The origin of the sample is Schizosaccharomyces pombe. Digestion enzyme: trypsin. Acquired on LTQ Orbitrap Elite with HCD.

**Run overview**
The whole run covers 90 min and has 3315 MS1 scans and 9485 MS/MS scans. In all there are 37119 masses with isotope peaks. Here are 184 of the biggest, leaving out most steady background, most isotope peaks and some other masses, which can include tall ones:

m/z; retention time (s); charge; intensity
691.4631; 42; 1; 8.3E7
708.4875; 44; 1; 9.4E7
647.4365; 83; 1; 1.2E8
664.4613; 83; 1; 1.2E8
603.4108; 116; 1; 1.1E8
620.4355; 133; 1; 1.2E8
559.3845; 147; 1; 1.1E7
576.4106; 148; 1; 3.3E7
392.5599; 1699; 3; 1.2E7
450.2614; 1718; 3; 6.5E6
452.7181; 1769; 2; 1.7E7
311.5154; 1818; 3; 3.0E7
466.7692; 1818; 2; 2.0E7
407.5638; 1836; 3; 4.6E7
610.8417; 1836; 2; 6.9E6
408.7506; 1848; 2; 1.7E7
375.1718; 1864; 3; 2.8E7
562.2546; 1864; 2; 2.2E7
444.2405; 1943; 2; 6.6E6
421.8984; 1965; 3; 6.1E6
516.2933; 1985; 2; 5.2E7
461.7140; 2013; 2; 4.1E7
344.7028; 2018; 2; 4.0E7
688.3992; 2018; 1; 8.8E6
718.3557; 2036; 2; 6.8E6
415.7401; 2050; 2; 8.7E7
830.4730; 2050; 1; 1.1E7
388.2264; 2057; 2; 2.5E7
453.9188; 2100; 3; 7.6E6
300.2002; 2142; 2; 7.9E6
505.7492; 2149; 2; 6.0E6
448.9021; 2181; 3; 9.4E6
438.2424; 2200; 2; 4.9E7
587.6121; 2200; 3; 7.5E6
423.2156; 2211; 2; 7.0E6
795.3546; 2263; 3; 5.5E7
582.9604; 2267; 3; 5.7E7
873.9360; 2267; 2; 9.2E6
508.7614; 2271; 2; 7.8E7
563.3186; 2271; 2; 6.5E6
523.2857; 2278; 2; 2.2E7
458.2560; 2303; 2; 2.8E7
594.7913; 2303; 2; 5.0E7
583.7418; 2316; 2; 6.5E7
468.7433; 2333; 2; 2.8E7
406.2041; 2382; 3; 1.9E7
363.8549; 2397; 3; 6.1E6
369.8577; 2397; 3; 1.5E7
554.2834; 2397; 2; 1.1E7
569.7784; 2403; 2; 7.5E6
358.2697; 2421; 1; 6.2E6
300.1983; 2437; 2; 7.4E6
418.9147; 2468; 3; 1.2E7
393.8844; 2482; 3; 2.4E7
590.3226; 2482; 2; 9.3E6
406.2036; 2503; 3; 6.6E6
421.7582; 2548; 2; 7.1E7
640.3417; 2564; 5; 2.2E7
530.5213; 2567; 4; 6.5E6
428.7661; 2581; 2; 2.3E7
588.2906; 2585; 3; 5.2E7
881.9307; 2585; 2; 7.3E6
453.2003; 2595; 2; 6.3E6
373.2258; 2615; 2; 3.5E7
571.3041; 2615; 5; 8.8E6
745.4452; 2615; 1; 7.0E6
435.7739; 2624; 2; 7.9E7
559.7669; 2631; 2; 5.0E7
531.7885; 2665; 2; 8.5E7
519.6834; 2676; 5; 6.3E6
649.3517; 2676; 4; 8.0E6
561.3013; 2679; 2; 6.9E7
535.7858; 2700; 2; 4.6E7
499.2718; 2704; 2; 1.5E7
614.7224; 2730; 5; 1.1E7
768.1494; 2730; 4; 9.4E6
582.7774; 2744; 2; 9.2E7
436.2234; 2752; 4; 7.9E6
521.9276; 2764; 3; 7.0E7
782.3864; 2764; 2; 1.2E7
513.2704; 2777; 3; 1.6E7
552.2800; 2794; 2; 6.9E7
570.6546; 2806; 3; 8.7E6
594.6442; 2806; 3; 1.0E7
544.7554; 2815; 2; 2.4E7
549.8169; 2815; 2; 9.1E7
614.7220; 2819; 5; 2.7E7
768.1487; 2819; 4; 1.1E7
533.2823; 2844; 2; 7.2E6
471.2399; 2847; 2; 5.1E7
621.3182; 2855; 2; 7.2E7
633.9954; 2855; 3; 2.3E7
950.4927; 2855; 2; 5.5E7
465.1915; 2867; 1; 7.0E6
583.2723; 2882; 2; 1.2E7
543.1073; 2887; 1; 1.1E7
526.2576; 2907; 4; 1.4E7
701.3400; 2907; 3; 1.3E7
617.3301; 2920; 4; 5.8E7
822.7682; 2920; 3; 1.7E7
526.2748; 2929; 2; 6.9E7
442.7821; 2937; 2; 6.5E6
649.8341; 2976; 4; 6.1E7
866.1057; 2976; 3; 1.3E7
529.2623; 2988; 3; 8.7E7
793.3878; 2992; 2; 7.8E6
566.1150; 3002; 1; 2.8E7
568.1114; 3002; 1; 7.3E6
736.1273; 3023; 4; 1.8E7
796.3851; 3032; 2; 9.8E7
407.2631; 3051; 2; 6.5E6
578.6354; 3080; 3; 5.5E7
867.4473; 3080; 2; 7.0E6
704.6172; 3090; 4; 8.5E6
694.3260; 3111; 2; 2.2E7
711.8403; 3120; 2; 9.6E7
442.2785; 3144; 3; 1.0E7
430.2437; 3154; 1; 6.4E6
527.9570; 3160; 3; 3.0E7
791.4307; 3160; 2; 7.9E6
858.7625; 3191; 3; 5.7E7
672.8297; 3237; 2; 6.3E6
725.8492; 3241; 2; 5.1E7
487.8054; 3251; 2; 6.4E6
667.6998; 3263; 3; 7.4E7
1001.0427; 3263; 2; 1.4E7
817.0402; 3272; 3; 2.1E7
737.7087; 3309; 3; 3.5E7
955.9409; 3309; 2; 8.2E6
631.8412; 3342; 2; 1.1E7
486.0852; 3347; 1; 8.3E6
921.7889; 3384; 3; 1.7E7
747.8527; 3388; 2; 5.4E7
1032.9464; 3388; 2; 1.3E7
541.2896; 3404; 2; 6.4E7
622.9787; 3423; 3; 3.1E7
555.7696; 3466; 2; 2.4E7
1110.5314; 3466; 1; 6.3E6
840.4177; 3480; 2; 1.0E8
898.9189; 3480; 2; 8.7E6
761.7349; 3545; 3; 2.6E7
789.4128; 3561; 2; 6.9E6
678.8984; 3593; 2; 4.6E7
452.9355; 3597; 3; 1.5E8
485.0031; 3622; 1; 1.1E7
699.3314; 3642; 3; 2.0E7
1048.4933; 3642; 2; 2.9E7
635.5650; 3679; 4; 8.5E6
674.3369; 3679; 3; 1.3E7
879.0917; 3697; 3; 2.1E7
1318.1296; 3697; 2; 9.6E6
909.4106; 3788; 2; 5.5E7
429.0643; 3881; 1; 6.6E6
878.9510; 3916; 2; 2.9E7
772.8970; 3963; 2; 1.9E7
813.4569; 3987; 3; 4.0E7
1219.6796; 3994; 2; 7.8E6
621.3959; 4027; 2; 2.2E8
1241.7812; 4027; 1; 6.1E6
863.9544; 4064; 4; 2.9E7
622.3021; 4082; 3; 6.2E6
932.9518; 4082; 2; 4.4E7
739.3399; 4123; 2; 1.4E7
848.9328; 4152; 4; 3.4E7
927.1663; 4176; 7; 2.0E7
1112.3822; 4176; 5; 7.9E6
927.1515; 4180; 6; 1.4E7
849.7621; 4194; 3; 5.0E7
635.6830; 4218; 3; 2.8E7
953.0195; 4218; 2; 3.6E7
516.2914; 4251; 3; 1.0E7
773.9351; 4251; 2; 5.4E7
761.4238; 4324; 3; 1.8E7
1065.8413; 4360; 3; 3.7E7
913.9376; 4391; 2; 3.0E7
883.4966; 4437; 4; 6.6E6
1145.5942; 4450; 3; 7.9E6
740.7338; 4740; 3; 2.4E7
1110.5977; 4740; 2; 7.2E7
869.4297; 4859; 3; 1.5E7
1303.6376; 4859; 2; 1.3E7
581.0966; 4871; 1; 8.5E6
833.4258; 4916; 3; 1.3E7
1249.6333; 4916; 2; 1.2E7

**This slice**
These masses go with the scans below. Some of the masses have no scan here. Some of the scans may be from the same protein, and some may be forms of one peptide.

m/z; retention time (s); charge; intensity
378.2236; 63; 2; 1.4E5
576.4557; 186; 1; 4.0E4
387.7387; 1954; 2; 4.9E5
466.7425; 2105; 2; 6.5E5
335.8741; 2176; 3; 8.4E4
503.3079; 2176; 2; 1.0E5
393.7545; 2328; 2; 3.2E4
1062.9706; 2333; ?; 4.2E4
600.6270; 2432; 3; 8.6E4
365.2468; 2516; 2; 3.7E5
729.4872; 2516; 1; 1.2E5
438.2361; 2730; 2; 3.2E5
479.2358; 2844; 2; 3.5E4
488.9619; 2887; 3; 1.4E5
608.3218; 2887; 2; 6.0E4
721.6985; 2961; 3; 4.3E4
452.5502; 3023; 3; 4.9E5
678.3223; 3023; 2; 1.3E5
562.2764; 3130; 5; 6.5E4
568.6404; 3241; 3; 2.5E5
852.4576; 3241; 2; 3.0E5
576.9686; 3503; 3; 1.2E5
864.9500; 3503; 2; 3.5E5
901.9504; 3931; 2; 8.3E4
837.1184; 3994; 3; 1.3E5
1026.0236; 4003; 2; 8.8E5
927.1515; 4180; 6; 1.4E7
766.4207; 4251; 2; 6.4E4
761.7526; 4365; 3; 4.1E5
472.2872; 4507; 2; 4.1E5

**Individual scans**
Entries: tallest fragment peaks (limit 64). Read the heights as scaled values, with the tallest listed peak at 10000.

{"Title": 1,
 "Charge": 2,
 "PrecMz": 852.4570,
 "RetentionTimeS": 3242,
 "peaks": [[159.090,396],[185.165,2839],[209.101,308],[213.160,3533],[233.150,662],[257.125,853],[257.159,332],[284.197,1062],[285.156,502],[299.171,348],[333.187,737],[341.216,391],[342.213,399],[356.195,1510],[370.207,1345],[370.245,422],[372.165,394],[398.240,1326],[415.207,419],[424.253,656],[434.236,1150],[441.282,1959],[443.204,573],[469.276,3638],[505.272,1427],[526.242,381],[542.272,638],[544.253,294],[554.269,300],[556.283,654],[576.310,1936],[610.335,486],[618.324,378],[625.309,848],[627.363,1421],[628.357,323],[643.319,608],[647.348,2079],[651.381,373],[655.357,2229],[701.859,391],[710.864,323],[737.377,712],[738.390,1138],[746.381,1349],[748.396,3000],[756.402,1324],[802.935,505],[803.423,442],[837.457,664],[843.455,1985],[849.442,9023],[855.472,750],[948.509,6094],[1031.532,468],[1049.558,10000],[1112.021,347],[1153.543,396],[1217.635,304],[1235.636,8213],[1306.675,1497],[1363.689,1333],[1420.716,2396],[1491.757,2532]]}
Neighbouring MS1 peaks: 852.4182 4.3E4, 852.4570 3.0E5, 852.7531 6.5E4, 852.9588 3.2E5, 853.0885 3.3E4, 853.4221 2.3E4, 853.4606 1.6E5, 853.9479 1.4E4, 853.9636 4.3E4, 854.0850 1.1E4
Fragment annotation: 333.187 y3 +SAR, 434.236 y4 +T, 505.272 y5 +A, 576.310 y6 +A, 647.348 y7 +A, 748.396 y8 +T, 849.442 y9 +T, 948.509 y10 +V, 1049.558 y11 +T, 1235.636 y12 +W, 618.324 y12^2, 1306.675 y13 +A, 1363.689 y14 +G, 1420.716 y15 +G, 710.864 y15^2, 1491.757 y16 +A, 746.381 y16^2, 213.160 b2 +VL, 284.197 b3 +A, 341.216 b4 +G, 398.240 b5 +G, 469.276 b6 +A, 655.357 b7 +W, 756.402 b8 +T, 855.472 b9 +V, 1217.635 y12-H2O, 701.859 y15-H2O^2, 737.377 y16-H2O^2, 738.390 b8-H2O, 837.457 b9-H2O, 185.165 a2, 370.245 a5, 441.282 a6, 627.363 a7, 843.455 parent-H2O^2, 257.125 internal AGGA, 299.171 internal LAGG, 372.165 internal GGAW, 159.090 imm(W)
Peptide: VLAGGAWTVTTAAATSAR
Reliability: 0.99
From: Large ribosomal subunit protein eL43A (rpl4301, Q9HGL8)

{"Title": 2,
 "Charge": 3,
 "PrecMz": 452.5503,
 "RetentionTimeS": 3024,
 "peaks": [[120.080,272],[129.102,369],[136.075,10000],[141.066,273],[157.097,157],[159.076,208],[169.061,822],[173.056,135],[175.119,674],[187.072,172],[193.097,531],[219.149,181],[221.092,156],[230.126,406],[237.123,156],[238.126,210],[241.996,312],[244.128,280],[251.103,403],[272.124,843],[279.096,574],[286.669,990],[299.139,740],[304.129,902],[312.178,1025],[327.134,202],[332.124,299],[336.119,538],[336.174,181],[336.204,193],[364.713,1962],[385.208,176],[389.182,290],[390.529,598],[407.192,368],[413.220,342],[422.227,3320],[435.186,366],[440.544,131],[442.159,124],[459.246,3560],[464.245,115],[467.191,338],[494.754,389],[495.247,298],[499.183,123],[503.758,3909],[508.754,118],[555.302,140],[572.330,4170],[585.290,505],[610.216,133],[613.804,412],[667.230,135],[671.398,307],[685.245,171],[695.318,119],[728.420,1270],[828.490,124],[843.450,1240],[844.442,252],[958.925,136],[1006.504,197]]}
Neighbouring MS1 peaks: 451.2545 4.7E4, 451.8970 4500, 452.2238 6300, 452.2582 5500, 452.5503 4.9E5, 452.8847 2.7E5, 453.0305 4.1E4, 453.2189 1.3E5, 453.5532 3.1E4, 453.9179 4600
Fragment annotation: 175.119 y1 +R, 312.178 y2 +H, 459.246 y3 +F, 230.126 y3^2, 572.330 y4 +I, 286.669 y4^2, 671.398 y5 +V, 336.204 y5^2, 728.420 y6 +G, 364.713 y6^2, 843.450 y7 +D, 422.227 y7^2, 1006.504 y8 +Y, 503.758 y8^2, 336.174 y8^3, 585.290 y9^2 +Y, 390.529 y9^3, 613.804 y10^2 +G, 187.072 b2 +EG, 685.245 b6, 555.302 y4-NH3, 413.220 y7-H2O^2, 494.754 y8-H2O^2, 495.247 y8-NH3^2, 169.061 b2-H2O, 332.124 b3-H2O, 610.216 b5-H2O, 667.230 b6-H2O, 159.076 a2, 129.102 internal GV-CO, 157.097 internal GV, 173.056 internal DG, 193.097 internal GY-CO, 221.092 internal GY, 251.103 internal YD-CO, 272.124 internal DGV, 279.096 internal YD, 299.139 internal YY-CO, 327.134 internal YY, 336.119 internal YDG, 385.208 internal DGVI, 435.186 internal YDGV, 442.159 internal YYD, 499.183 internal GYYD, 120.080 imm(F), 136.075 imm(Y)
Peptide: EGYYDGVIFHR
Reliability: 0.99
From: Peptidyl-prolyl cis-trans isomerase ppi1 (ppi1, P87051)

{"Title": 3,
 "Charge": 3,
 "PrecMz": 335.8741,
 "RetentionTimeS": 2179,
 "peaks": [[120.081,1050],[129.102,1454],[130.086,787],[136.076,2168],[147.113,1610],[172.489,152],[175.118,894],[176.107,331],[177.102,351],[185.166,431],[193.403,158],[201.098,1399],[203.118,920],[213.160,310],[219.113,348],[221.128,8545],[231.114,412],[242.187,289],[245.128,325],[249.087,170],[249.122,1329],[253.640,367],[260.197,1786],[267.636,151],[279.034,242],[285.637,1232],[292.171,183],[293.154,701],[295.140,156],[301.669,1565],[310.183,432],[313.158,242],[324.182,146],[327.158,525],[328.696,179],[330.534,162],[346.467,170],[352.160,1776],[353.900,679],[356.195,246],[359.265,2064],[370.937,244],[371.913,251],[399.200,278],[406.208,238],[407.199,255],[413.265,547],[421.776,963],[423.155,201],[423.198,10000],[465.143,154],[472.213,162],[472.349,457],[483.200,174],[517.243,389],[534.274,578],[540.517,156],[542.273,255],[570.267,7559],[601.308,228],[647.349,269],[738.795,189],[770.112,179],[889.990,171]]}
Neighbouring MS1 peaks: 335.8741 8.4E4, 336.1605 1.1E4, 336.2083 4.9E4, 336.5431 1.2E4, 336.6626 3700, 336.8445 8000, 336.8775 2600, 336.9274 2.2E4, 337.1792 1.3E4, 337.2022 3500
Fragment annotation: 147.113 y1 +K, 260.197 y2 +L, 359.265 y3 +V, 472.349 y4 +L, 421.776 y7^2 +KNQ, 406.208 b3 +YKN, 267.636 b4^2 +Q, 647.349 b5 +L, 324.182 b5^2, 129.102 y1-H2O, 130.086 y1-NH3, 242.187 y2-H2O, 413.265 y7-NH3^2, 517.243 b4-NH3, 356.195 internal NQL, 136.076 imm(Y)
Peptide: YKNQLVLK
Reliability: 0.99
From: Large ribosomal subunit protein eL42 (rpl42, Q9UTI8)

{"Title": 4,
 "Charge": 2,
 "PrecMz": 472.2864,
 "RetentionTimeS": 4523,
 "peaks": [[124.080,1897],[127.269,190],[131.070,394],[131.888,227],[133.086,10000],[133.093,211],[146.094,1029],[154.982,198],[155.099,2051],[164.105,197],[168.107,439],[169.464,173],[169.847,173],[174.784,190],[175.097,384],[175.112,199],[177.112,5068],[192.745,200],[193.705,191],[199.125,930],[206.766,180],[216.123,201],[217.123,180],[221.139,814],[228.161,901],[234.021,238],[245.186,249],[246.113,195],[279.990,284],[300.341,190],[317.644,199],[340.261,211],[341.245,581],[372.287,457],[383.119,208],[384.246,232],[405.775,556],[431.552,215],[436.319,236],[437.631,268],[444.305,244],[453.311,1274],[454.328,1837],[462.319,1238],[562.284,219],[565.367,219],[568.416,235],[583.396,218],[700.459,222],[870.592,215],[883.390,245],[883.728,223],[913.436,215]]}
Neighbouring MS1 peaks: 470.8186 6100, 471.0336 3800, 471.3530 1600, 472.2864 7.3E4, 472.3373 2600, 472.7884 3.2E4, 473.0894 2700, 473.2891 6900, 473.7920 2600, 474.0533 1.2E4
Fragment annotation: no ion series assigned
Peptide: no confident match

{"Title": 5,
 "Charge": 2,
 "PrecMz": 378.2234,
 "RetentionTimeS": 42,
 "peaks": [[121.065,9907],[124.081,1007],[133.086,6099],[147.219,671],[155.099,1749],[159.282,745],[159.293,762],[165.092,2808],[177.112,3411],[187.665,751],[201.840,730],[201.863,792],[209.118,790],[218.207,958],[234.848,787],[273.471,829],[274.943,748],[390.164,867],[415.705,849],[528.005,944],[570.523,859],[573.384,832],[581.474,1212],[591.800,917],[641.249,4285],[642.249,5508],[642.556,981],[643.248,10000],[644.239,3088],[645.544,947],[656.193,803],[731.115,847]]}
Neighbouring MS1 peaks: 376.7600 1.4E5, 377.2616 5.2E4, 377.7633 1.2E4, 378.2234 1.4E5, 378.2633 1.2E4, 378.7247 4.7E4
Fragment annotation: no ion series assigned
Peptide: none found

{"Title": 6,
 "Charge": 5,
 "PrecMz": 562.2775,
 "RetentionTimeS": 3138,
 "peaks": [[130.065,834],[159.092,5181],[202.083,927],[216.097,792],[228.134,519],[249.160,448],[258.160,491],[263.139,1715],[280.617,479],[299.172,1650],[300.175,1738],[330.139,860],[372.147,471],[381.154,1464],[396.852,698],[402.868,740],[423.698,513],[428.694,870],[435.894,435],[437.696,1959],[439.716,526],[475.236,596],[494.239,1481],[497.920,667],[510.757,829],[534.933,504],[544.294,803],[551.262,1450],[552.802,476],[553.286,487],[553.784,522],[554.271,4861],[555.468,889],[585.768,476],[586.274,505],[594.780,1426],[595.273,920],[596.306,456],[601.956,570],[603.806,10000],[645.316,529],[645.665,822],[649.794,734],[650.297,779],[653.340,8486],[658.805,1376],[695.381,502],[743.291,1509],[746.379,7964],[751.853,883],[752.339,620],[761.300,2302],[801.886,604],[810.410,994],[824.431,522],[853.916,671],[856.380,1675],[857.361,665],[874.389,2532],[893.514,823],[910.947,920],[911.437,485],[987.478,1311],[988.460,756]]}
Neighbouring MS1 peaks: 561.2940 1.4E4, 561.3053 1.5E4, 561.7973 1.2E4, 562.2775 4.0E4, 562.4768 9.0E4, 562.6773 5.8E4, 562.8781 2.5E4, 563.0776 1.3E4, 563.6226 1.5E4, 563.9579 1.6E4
Fragment annotation: no ion series assigned
Peptide: no confident match

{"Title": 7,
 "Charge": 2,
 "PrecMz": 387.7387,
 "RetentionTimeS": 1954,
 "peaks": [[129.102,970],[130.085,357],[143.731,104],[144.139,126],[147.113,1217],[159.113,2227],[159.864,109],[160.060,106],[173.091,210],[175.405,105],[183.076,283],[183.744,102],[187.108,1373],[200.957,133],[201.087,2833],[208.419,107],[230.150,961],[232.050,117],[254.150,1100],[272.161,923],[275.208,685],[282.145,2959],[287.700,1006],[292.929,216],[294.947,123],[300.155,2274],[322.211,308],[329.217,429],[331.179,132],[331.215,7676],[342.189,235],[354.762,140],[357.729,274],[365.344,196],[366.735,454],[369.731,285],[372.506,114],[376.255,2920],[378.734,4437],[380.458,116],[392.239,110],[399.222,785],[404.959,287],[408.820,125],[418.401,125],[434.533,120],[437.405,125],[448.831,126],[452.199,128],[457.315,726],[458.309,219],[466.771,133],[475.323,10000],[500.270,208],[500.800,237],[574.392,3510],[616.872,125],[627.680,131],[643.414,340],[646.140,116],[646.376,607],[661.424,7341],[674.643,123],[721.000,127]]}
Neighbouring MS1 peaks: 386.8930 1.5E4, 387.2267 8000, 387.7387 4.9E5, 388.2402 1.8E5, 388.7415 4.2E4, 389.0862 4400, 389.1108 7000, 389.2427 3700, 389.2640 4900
Fragment annotation: 147.113 y1 +K, 275.208 y2 +K, 376.255 y3 +T, 475.323 y4 +V, 574.392 y5 +V, 287.700 y5^2, 661.424 y6 +S, 331.215 y6^2, 201.087 b2 +(ac)-AS, 300.155 b3 +V, 399.222 b4 +V, 500.270 b5 +T, 129.102 y1-H2O, 130.085 y1-NH3, 457.315 y4-H2O, 643.414 y6-H2O, 322.211 y6-H2O^2, 183.076 b2-H2O, 282.145 b3-H2O, 173.091 a2, 272.161 a3, 378.734 parent-H2O^2, 159.113 internal SV-CO, 187.108 internal SV, 230.150 internal TK, 329.217 internal VTK
Peptide: (ac)-ASVVTKK
Reliability: 0.99
From: Large ribosomal subunit protein eL30A (rpl3001, P52808)

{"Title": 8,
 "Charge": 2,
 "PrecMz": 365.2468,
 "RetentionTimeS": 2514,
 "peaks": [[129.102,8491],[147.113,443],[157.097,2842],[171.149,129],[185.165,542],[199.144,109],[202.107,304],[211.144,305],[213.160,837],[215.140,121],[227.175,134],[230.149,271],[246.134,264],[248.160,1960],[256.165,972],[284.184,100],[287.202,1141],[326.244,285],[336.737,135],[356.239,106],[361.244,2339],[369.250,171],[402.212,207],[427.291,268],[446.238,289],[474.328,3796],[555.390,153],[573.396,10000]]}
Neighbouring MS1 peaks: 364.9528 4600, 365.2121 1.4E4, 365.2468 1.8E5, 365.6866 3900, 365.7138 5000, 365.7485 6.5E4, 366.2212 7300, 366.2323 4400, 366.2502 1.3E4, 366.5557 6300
Fragment annotation: 147.113 y1 +K, 248.160 y2 +T, 361.244 y3 +I, 474.328 y4 +L, 573.396 y5 +V, 287.202 y5^2, 336.737 y6^2 +V, 157.097 b2 +GV, 256.165 b3 +V, 369.250 b4 +L, 230.149 y2-H2O, 555.390 y5-H2O, 129.102 a2, 356.239 parent-H2O^2, 171.149 internal VV-CO, 185.165 internal VL-CO, 199.144 internal VV, 213.160 internal VL, 215.140 internal IT, 227.175 internal LI, 326.244 internal VLI, 427.291 internal VLIT
Peptide: GVVLITK
Reliability: 0.99
From: Large ribosomal subunit protein eL28 (rpl44, O14069)

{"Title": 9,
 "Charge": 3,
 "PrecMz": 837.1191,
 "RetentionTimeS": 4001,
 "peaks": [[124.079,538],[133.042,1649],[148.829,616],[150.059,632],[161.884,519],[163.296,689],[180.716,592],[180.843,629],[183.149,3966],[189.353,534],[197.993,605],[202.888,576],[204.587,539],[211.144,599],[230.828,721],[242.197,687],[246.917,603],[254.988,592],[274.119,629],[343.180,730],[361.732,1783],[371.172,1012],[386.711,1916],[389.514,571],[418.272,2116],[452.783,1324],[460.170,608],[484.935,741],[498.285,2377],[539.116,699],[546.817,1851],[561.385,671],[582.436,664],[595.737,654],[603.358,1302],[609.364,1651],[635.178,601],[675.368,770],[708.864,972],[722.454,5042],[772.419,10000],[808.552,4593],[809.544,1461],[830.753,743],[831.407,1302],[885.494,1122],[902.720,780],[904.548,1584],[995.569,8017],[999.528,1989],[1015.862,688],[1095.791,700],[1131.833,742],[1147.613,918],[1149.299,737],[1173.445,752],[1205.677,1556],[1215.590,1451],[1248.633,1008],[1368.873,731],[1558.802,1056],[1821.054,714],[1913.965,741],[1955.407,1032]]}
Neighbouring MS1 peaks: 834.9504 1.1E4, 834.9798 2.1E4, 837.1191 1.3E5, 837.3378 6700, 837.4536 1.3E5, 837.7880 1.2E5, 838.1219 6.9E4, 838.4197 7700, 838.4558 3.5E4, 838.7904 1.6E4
Fragment annotation: no ion series assigned
Peptide: not identified

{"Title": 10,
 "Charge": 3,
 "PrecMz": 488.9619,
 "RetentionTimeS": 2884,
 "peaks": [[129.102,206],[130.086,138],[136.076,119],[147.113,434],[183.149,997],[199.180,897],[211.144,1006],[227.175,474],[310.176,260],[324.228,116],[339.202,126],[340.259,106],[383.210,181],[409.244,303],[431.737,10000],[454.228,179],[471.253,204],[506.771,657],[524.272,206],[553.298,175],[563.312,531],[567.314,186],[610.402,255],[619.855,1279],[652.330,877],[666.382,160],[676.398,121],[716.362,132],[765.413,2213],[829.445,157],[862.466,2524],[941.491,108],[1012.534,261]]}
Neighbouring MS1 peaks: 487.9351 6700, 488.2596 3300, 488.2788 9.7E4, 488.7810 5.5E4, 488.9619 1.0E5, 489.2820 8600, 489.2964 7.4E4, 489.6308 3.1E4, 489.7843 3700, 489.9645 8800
Fragment annotation: 147.113 y1 +K, 610.402 y5, 941.491 y8 +GNC(cam), 471.253 y8^2, 1012.534 y9 +A, 506.771 y9^2, 563.312 y10^2 +I, 619.855 y11^2 +L, 676.398 y12^2 +I, 227.175 b2 +LI, 340.259 b3 +L, 129.102 y1-H2O, 130.086 y1-NH3, 199.180 a2
Peptide: LILIAGNC(cam)PPLRK
Reliability: 0.99
From: Large ribosomal subunit protein eL30A (rpl3001, P52808)

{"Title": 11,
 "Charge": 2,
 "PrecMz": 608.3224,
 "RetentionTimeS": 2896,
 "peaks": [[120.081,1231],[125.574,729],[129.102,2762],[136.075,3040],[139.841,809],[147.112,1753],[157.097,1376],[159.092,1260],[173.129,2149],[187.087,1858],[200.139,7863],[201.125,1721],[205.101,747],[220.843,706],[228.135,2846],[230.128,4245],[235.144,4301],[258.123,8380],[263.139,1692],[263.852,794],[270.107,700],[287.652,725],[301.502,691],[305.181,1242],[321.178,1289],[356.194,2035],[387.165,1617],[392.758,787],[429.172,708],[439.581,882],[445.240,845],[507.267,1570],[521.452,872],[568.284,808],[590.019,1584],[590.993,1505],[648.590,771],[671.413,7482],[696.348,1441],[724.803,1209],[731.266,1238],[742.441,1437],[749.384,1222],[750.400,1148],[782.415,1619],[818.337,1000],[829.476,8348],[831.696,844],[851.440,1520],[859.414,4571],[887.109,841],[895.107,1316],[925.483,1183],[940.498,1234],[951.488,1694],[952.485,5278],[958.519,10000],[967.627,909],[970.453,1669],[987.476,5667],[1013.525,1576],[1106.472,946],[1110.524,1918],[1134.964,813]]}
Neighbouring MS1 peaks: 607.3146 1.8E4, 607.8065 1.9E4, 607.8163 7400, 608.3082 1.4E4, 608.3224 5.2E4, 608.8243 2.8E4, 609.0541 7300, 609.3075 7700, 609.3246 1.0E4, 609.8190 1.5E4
Fragment annotation: 147.112 y1 +K, 671.413 y6, 742.441 y7 +A, 829.476 y8 +S, 958.519 y9 +E, 258.123 b2 +AW, 387.165 b3 +E, 129.102 y1-H2O, 230.128 a2, 159.092 imm(W)
Peptide: AWESAPVQLSK
Reliability: 0.99
From: Mitochondrial import inner membrane translocase subunit tim44 (tim44, O60084)

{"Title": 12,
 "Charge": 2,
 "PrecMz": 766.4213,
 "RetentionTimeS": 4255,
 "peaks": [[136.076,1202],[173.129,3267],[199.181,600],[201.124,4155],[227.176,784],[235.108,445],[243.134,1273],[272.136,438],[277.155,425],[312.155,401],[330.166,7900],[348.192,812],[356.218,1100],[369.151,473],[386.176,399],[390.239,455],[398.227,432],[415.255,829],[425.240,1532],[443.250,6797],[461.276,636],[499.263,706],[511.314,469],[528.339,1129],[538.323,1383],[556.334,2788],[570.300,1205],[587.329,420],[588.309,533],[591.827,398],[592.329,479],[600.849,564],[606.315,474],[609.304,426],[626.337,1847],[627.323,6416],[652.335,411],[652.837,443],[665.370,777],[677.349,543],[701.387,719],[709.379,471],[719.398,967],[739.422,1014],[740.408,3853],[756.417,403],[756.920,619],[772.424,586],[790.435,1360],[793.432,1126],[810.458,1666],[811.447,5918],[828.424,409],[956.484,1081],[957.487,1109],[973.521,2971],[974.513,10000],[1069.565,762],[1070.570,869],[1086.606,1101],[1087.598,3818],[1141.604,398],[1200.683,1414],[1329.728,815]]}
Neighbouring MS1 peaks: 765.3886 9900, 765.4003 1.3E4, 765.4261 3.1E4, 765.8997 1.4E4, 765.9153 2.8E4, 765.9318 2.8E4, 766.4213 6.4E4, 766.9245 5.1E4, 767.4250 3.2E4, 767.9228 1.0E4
Fragment annotation: 606.315 y5, 719.398 y6 +L, 790.435 y7 +A, 652.335 y11^2, 227.176 b2 +LL, 740.408 b6, 811.447 b7 +A, 701.387 y6-H2O, 772.424 y7-H2O, 793.432 b7-H2O, 199.181 a2, 756.417 parent-H2O^2, 652.837 y11^2 isotope, 756.920 parent-H2O^2 isotope
Peptide: LLNNREALSKDEK at M+2
Reliability: 0.30
Next best: another sequence or form (confidence 0.70)
From: Uncharacterized protein C106.19 (SPBC106.19, Q10340), if the peptide is right

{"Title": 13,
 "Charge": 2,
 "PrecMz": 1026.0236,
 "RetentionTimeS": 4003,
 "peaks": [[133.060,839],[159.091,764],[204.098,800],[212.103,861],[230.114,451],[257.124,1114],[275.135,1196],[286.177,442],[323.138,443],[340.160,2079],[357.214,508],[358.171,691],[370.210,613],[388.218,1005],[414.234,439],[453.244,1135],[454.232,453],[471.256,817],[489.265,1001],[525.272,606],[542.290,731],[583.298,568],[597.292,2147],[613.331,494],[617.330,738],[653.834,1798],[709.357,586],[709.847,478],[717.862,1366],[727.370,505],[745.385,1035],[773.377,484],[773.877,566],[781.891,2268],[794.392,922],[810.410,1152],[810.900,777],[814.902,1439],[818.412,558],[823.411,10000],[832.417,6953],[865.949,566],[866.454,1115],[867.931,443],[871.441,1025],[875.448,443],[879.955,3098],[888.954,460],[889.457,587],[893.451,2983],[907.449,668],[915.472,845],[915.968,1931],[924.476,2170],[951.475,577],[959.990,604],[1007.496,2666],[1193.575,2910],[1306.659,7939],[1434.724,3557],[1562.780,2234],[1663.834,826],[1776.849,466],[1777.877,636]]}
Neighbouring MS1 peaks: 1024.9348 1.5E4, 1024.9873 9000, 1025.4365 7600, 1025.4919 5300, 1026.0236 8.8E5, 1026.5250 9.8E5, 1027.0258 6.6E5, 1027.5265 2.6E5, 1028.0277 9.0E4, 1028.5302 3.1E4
Fragment annotation: no ion series assigned
Peptide: no confident match

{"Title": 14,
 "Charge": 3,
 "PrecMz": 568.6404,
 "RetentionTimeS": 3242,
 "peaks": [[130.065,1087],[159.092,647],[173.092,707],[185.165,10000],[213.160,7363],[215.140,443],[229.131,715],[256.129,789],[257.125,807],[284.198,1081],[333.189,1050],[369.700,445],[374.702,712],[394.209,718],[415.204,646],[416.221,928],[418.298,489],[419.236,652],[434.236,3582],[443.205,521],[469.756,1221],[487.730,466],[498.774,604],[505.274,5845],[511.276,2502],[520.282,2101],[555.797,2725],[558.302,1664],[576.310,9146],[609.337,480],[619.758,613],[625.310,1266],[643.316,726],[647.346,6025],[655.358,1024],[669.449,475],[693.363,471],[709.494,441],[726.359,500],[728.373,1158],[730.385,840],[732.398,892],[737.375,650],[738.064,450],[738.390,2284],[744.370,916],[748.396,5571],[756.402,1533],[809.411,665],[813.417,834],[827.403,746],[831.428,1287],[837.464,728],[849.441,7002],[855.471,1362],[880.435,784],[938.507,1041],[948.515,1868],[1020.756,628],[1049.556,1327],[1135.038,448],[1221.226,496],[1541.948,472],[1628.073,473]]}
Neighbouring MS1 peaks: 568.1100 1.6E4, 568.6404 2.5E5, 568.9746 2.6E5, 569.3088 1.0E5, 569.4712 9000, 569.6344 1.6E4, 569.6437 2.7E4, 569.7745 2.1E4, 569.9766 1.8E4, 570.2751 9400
The same neutral mass as scan 1, in a different charge state and at about the same time. Shared peaks include scan 1's y4, y5, y6, y7, y8, y9, y10 and y11.
Fragment annotation: 333.189 y3 +SAR, 434.236 y4 +T, 505.274 y5 +A, 576.310 y6 +A, 647.346 y7 +A, 748.396 y8 +T, 374.702 y8^2, 849.441 y9 +T, 948.515 y10 +V, 1049.556 y11 +T, 213.160 b2 +VL, 284.198 b3 +A, 655.358 b7, 756.402 b8 +T, 855.471 b9 +V, 229.131 y2-NH3, 416.221 y4-H2O, 558.302 y6-H2O, 730.385 y8-H2O, 831.428 y9-H2O, 737.375 y16-H2O^2, 738.390 b8-H2O, 837.464 b9-H2O, 938.507 b10-H2O, 185.165 a2, 173.092 internal TA, 257.125 internal AGGA, 159.092 imm(W)
Peptide: VLAGGAWTVTTAAATSAR
Reliability: 0.99
From: Large ribosomal subunit protein eL43A (rpl4301, Q9HGL8)

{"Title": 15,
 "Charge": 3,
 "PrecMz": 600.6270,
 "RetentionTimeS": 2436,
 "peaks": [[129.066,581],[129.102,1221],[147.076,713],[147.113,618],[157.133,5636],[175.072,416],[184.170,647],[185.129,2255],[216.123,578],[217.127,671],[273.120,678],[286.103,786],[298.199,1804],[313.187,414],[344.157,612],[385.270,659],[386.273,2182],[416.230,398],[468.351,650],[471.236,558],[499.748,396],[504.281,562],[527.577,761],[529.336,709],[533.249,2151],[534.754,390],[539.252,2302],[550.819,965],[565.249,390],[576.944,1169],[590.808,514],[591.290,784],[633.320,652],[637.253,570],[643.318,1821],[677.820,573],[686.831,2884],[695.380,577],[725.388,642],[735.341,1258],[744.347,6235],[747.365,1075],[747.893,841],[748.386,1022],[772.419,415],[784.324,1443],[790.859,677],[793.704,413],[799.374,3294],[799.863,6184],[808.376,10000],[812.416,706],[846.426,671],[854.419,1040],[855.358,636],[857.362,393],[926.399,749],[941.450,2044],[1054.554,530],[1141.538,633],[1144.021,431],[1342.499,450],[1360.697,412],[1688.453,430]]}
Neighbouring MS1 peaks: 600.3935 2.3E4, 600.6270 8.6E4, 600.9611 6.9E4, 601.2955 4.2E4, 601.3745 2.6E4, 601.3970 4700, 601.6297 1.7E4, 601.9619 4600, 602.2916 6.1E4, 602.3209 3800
Fragment annotation: 147.113 y1 +K, 725.388 y6, 854.419 y7 +E, 941.450 y8 +S, 471.236 y8^2, 1054.554 y9 +L, 643.318 y12^2 +SGS, 686.831 y13^2 +S, 744.347 y14^2 +D, 808.376 y15^2 +Q, 539.252 y15^3, 185.129 b2 +AL, 313.187 b3 +Q, 129.102 y1-H2O, 591.290 y11-NH3^2, 677.820 y13-H2O^2, 735.341 y14-H2O^2, 799.374 y15-H2O^2, 799.863 y15-NH3^2, 157.133 a2, 147.076 internal SS-CO, 175.072 internal SS
Peptide: ALQDSSGSLSESDTFKK
Reliability: 0.99
From: Mitochondrial import inner membrane translocase subunit tim44 (tim44, O60084)
Likely co-fragmented peptide: SGQAAFGNMC(cam)R, 2+, precursor 599.76. Ions: 273.120 b3, 344.157 b4, 637.253 y5, 784.324 y6, 855.358 y7, 926.399 y8

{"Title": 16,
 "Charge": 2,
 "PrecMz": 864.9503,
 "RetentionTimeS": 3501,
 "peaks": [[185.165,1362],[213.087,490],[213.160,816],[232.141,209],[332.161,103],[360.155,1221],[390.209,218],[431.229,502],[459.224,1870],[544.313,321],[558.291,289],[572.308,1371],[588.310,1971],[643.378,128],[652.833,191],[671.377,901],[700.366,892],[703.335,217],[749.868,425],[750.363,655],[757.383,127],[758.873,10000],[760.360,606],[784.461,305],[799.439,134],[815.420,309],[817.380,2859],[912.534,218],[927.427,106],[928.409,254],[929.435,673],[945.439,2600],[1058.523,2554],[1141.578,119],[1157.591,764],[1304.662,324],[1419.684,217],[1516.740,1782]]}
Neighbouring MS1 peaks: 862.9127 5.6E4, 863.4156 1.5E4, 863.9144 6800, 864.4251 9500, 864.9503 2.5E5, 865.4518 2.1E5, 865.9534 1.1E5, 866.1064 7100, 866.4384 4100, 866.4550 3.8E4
Fragment annotation: 232.141 y2 +GR, 390.209 y4 +GT, 588.310 y6 +PT, 703.335 y7 +D, 760.360 y8 +G, 817.380 y9 +G, 945.439 y10 +Q, 1058.523 y11 +I, 1157.591 y12 +V, 1304.662 y13 +F, 652.833 y13^2, 1419.684 y14 +D, 1516.740 y15 +P, 758.873 y15^2, 815.420 y16^2 +I, 213.160 b2 +VI, 572.308 b5 +PDF, 671.377 b6 +V, 784.461 b7 +I, 927.427 y10-H2O, 928.409 y10-NH3, 749.868 y15-H2O^2, 750.363 y15-NH3^2, 185.165 a2, 544.313 a5, 643.378 a6, 213.087 internal PD, 360.155 internal PDF, 459.224 internal PDFV, 700.366 internal PDFVIQ
Peptide: VIPDFVIQGGDPTGTGR
Reliability: 0.99
From: Peptidyl-prolyl cis-trans isomerase ppi1 (ppi1, P87051)

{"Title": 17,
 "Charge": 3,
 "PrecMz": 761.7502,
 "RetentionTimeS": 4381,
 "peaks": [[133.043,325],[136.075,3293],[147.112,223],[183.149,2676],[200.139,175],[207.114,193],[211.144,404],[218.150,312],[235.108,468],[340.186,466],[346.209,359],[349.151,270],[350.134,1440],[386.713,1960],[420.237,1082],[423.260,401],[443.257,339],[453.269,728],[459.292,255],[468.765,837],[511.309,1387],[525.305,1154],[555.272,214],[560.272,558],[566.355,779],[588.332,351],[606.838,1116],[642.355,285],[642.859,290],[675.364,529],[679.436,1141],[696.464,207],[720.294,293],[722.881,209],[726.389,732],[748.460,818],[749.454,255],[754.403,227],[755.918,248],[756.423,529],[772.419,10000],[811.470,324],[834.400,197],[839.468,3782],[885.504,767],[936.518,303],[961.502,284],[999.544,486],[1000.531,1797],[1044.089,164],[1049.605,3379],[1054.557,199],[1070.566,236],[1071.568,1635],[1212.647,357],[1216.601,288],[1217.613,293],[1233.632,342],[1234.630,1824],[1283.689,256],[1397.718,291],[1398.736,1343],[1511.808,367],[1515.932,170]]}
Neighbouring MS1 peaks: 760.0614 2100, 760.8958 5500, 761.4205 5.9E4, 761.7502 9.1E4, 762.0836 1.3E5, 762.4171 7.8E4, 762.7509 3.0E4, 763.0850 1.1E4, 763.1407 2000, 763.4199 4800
Fragment annotation: no ion series assigned
Peptide: not identified
Part of the spectrum fits: IPEIILC(cam)PIYANLPSELQAK, 3+, precursor 761.42. Ions: 147.112 y1, 211.144 b2, 218.150 y2, 340.186 b3, 346.209 y3, 453.269 b4, 459.292 y4, 566.355 b5, 588.332 y5, 675.364 y6, 679.436 b6, 772.419 y7, 839.468 b7, 885.504 y8, 936.518 b8, 999.544 y9, 1049.605 b9

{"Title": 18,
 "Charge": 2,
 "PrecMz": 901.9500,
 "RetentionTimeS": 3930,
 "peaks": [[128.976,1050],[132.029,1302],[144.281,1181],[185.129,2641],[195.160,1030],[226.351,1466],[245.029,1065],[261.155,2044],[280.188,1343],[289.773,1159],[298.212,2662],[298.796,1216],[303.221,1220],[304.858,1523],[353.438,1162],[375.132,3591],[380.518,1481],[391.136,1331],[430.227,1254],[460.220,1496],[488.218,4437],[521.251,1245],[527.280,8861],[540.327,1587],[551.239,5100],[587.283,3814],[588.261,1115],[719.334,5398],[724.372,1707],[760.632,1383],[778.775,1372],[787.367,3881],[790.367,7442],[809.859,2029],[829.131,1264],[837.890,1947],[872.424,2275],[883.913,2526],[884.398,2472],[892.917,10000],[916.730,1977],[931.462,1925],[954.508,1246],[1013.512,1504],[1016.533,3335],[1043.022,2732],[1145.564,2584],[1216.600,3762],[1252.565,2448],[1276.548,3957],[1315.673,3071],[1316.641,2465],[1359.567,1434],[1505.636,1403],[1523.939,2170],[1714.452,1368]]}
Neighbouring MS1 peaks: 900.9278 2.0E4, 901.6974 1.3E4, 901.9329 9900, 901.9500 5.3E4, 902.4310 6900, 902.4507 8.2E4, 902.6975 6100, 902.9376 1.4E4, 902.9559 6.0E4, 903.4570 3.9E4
Fragment annotation: no ion series assigned
Peptide: unknown

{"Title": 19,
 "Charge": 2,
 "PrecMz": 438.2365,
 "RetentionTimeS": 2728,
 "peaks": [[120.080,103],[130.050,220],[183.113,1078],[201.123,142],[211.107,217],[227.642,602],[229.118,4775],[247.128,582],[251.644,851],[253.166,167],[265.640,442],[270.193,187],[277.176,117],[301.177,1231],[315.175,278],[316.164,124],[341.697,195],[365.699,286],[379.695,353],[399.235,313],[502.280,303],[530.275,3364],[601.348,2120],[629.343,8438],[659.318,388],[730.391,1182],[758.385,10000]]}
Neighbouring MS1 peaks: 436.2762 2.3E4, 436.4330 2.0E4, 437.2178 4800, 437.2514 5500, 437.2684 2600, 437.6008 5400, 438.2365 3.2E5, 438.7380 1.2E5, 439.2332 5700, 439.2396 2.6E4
Fragment annotation: 247.128 y2 +EV, 270.193 b2 +LR, 399.235 b3 +E, 530.275 b4 +M, 265.640 b4^2, 629.343 b5 +V, 315.175 b5^2, 758.385 b6 +E, 379.695 b6^2, 229.118 y2-H2O, 253.166 b2-NH3, 502.280 a4, 601.348 a5, 730.391 a6
Peptide: LREMVEV
Reliability: 0.99
From: Large ribosomal subunit protein eL43A (rpl4301, Q9HGL8) (or a close relative)

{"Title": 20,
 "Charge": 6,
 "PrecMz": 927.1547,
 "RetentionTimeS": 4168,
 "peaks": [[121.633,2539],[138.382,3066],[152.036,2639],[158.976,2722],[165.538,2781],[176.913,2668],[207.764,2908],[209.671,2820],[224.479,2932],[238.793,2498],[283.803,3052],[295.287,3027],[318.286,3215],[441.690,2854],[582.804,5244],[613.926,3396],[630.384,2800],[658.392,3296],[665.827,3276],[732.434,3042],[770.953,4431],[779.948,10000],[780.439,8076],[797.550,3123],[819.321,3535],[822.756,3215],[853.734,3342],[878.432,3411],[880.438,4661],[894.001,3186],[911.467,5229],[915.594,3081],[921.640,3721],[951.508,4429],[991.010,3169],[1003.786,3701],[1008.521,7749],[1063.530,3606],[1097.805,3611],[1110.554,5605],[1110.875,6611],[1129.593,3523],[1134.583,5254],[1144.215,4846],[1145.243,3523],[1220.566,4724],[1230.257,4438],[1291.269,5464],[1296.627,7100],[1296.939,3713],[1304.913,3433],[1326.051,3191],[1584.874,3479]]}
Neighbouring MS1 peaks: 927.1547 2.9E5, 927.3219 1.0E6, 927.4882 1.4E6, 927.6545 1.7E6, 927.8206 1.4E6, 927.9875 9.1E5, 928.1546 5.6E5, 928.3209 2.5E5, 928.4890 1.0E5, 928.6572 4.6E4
Fragment annotation: no ion series assigned
Peptide: no reliable match

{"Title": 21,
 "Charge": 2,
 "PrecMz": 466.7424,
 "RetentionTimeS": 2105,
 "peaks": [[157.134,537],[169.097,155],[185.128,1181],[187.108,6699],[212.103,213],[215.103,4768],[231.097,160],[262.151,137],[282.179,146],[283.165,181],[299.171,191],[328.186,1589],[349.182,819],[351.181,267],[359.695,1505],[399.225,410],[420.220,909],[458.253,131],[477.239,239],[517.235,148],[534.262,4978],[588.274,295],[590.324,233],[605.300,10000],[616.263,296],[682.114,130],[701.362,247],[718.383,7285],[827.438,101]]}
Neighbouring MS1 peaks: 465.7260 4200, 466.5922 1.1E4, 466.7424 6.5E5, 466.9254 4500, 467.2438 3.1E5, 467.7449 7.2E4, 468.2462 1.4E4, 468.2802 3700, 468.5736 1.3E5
Fragment annotation: 262.151 y2 +SR, 349.182 y3 +S, 420.220 y4 +A, 534.262 y5 +N, 605.300 y6 +A, 718.383 y7 +I, 359.695 y7^2, 215.103 b2 +DV, 328.186 b3 +I, 399.225 b4 +A, 517.235 y5-NH3, 588.274 y6-NH3, 701.362 y7-NH3, 351.181 y7-NH3^2, 187.108 a2, 157.134 internal IA-CO, 185.128 internal IA, 299.171 internal IAN
Peptide: DVIANASSR
Reliability: 0.99
From: Large ribosomal subunit protein eL28 (rpl44, O14069)

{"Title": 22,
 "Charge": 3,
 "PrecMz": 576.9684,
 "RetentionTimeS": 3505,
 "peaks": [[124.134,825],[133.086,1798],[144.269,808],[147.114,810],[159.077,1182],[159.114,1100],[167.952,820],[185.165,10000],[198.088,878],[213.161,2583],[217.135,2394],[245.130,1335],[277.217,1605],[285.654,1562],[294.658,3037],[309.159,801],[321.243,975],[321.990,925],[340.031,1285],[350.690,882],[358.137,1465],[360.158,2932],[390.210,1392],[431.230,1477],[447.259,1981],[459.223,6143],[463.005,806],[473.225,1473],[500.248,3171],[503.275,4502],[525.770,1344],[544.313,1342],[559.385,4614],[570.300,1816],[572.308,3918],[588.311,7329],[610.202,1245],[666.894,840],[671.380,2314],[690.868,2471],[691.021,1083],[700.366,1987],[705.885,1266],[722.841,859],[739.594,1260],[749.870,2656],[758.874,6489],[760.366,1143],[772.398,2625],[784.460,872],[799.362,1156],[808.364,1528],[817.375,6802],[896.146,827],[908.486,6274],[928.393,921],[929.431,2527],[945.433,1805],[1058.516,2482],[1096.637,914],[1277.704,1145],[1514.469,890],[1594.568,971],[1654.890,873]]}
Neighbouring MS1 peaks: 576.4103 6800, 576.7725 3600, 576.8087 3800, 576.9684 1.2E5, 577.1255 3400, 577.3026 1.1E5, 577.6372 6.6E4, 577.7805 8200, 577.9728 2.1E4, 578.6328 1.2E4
Same neutral mass as scan 16, in a different charge state and at about the same time. The peaks in common include scan 16's b7, y4, y6, y8, y9, y10, y11 and y15^2.
Fragment annotation: 390.210 y4, 588.311 y6 +PT, 294.658 y6^2, 760.366 y8 +GD, 817.375 y9 +G, 945.433 y10 +Q, 473.225 y10^2, 1058.516 y11 +I, 758.874 y15^2, 213.161 b2 +VI, 572.308 b5 +PDF, 671.380 b6 +V, 784.460 b7 +I, 570.300 y6-H2O, 285.654 y6-H2O^2, 799.362 y9-H2O, 749.870 y15-H2O^2, 185.165 a2, 544.313 a5, 159.077 internal TG, 358.137 internal QGGD, 360.158 internal PDF, 459.223 internal PDFV, 700.366 internal PDFVIQ
Peptide: VIPDFVIQGGDPTGTGR
Reliability: 0.99
From: Peptidyl-prolyl cis-trans isomerase ppi1 (ppi1, P87051)

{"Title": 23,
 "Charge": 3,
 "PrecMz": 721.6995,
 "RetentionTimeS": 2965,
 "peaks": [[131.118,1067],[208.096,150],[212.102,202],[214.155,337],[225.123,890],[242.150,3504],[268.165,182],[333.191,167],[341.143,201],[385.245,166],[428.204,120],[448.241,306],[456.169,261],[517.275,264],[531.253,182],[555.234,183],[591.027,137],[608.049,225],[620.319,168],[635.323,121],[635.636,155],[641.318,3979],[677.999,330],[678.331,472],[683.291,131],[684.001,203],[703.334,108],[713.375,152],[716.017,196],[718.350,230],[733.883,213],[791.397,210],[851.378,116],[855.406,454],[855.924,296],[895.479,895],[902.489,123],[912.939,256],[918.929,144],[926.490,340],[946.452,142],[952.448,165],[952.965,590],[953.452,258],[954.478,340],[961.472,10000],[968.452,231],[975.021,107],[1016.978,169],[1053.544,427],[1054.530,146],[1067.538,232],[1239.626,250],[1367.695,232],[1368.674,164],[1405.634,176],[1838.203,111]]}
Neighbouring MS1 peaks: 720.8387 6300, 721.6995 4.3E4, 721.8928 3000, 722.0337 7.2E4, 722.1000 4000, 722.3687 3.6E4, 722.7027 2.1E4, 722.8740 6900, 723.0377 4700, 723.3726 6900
Fragment annotation: 333.191 y2 +WK, 517.275 y4 +PS, 718.350 y6 +SN, 855.406 y7 +H, 428.204 y7^2, 954.478 y8 +V, 1053.544 y9 +V, 1239.626 y11 +SV, 620.319 y11^2, 1367.695 y12 +Q, 733.883 y13^2 +V, 791.397 y14^2 +D, 855.924 y15^2 +E, 912.939 y16^2 +N, 961.472 y17^2 +P, 641.318 y17^3, 684.001 y18^3 +Q, 242.150 b2 +IQ, 952.965 y17-NH3^2, 1016.978 y18-NH3^2, 225.123 b2-NH3, 214.155 a2, 716.017 parent-NH3^3, 212.102 internal PN, 341.143 internal PNE, 385.245 internal SVVV, 456.169 internal PNED
Peptide: IQPNEDVQSVVVHSNPSWK
Reliability: 0.99
From: Mitochondrial import inner membrane translocase subunit tim44 (tim44, O60084)

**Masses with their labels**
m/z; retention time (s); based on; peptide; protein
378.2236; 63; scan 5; not assigned; -
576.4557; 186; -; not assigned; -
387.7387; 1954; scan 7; (ac)-ASVVTKK; rpl3001
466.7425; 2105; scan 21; DVIANASSR; rpl44
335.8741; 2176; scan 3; YKNQLVLK; rpl42
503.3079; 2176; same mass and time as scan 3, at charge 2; YKNQLVLK; rpl42
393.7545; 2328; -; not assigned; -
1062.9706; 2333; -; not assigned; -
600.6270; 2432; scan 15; ALQDSSGSLSESDTFKK; tim44
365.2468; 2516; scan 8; GVVLITK; rpl44
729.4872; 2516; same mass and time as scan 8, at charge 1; GVVLITK; rpl44
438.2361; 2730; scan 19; LREMVEV; rpl4301 (or a close relative)
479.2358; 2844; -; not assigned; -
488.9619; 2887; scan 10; LILIAGNC(cam)PPLRK; rpl3001
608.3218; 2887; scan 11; AWESAPVQLSK; tim44
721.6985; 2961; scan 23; IQPNEDVQSVVVHSNPSWK; tim44
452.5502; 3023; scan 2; EGYYDGVIFHR; ppi1
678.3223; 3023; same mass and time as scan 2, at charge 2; EGYYDGVIFHR; ppi1
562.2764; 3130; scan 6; not assigned; -
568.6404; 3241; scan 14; VLAGGAWTVTTAAATSAR; rpl4301
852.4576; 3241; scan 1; VLAGGAWTVTTAAATSAR; rpl4301
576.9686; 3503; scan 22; VIPDFVIQGGDPTGTGR; ppi1
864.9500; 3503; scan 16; VIPDFVIQGGDPTGTGR; ppi1
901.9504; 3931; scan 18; not assigned; -
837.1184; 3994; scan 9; not assigned; -
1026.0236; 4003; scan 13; not assigned; -
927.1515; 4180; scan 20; not assigned; -
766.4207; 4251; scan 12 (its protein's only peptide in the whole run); LLNNREALSKDEK at M+2 (only a guess); SPBC106.19, if the peptide is right (rests on one peptide)
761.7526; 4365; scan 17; not assigned; -
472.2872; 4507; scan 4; not assigned; -

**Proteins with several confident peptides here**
- Scans 1, 14 and 19: 2 peptides of Large ribosomal subunit protein eL43A (rpl4301, Q9HGL8). These scans cover residues 65-82 and 88-94 of its 94 residues. 1 of the peptides could also come from a close relative.
- Scans 2, 16 and 22: 2 peptides of Peptidyl-prolyl cis-trans isomerase ppi1 (ppi1, P87051). These scans cover residues 35-62 of its 155 residues.
- Scans 7 and 10: 2 peptides of Large ribosomal subunit protein eL30A (rpl3001, P52808). These scans cover residues 2-8 and 47-59 of its 109 residues.
- Scans 8 and 21: 2 peptides of Large ribosomal subunit protein eL28 (rpl44, O14069). These scans cover residues 63-69 and 85-93 of its 134 residues.
- Scans 11, 15 and 23: 3 peptides of Mitochondrial import inner membrane translocase subunit tim44 (tim44, O60084). These scans cover residues 59-75, 112-122 and 194-212 of its 427 residues.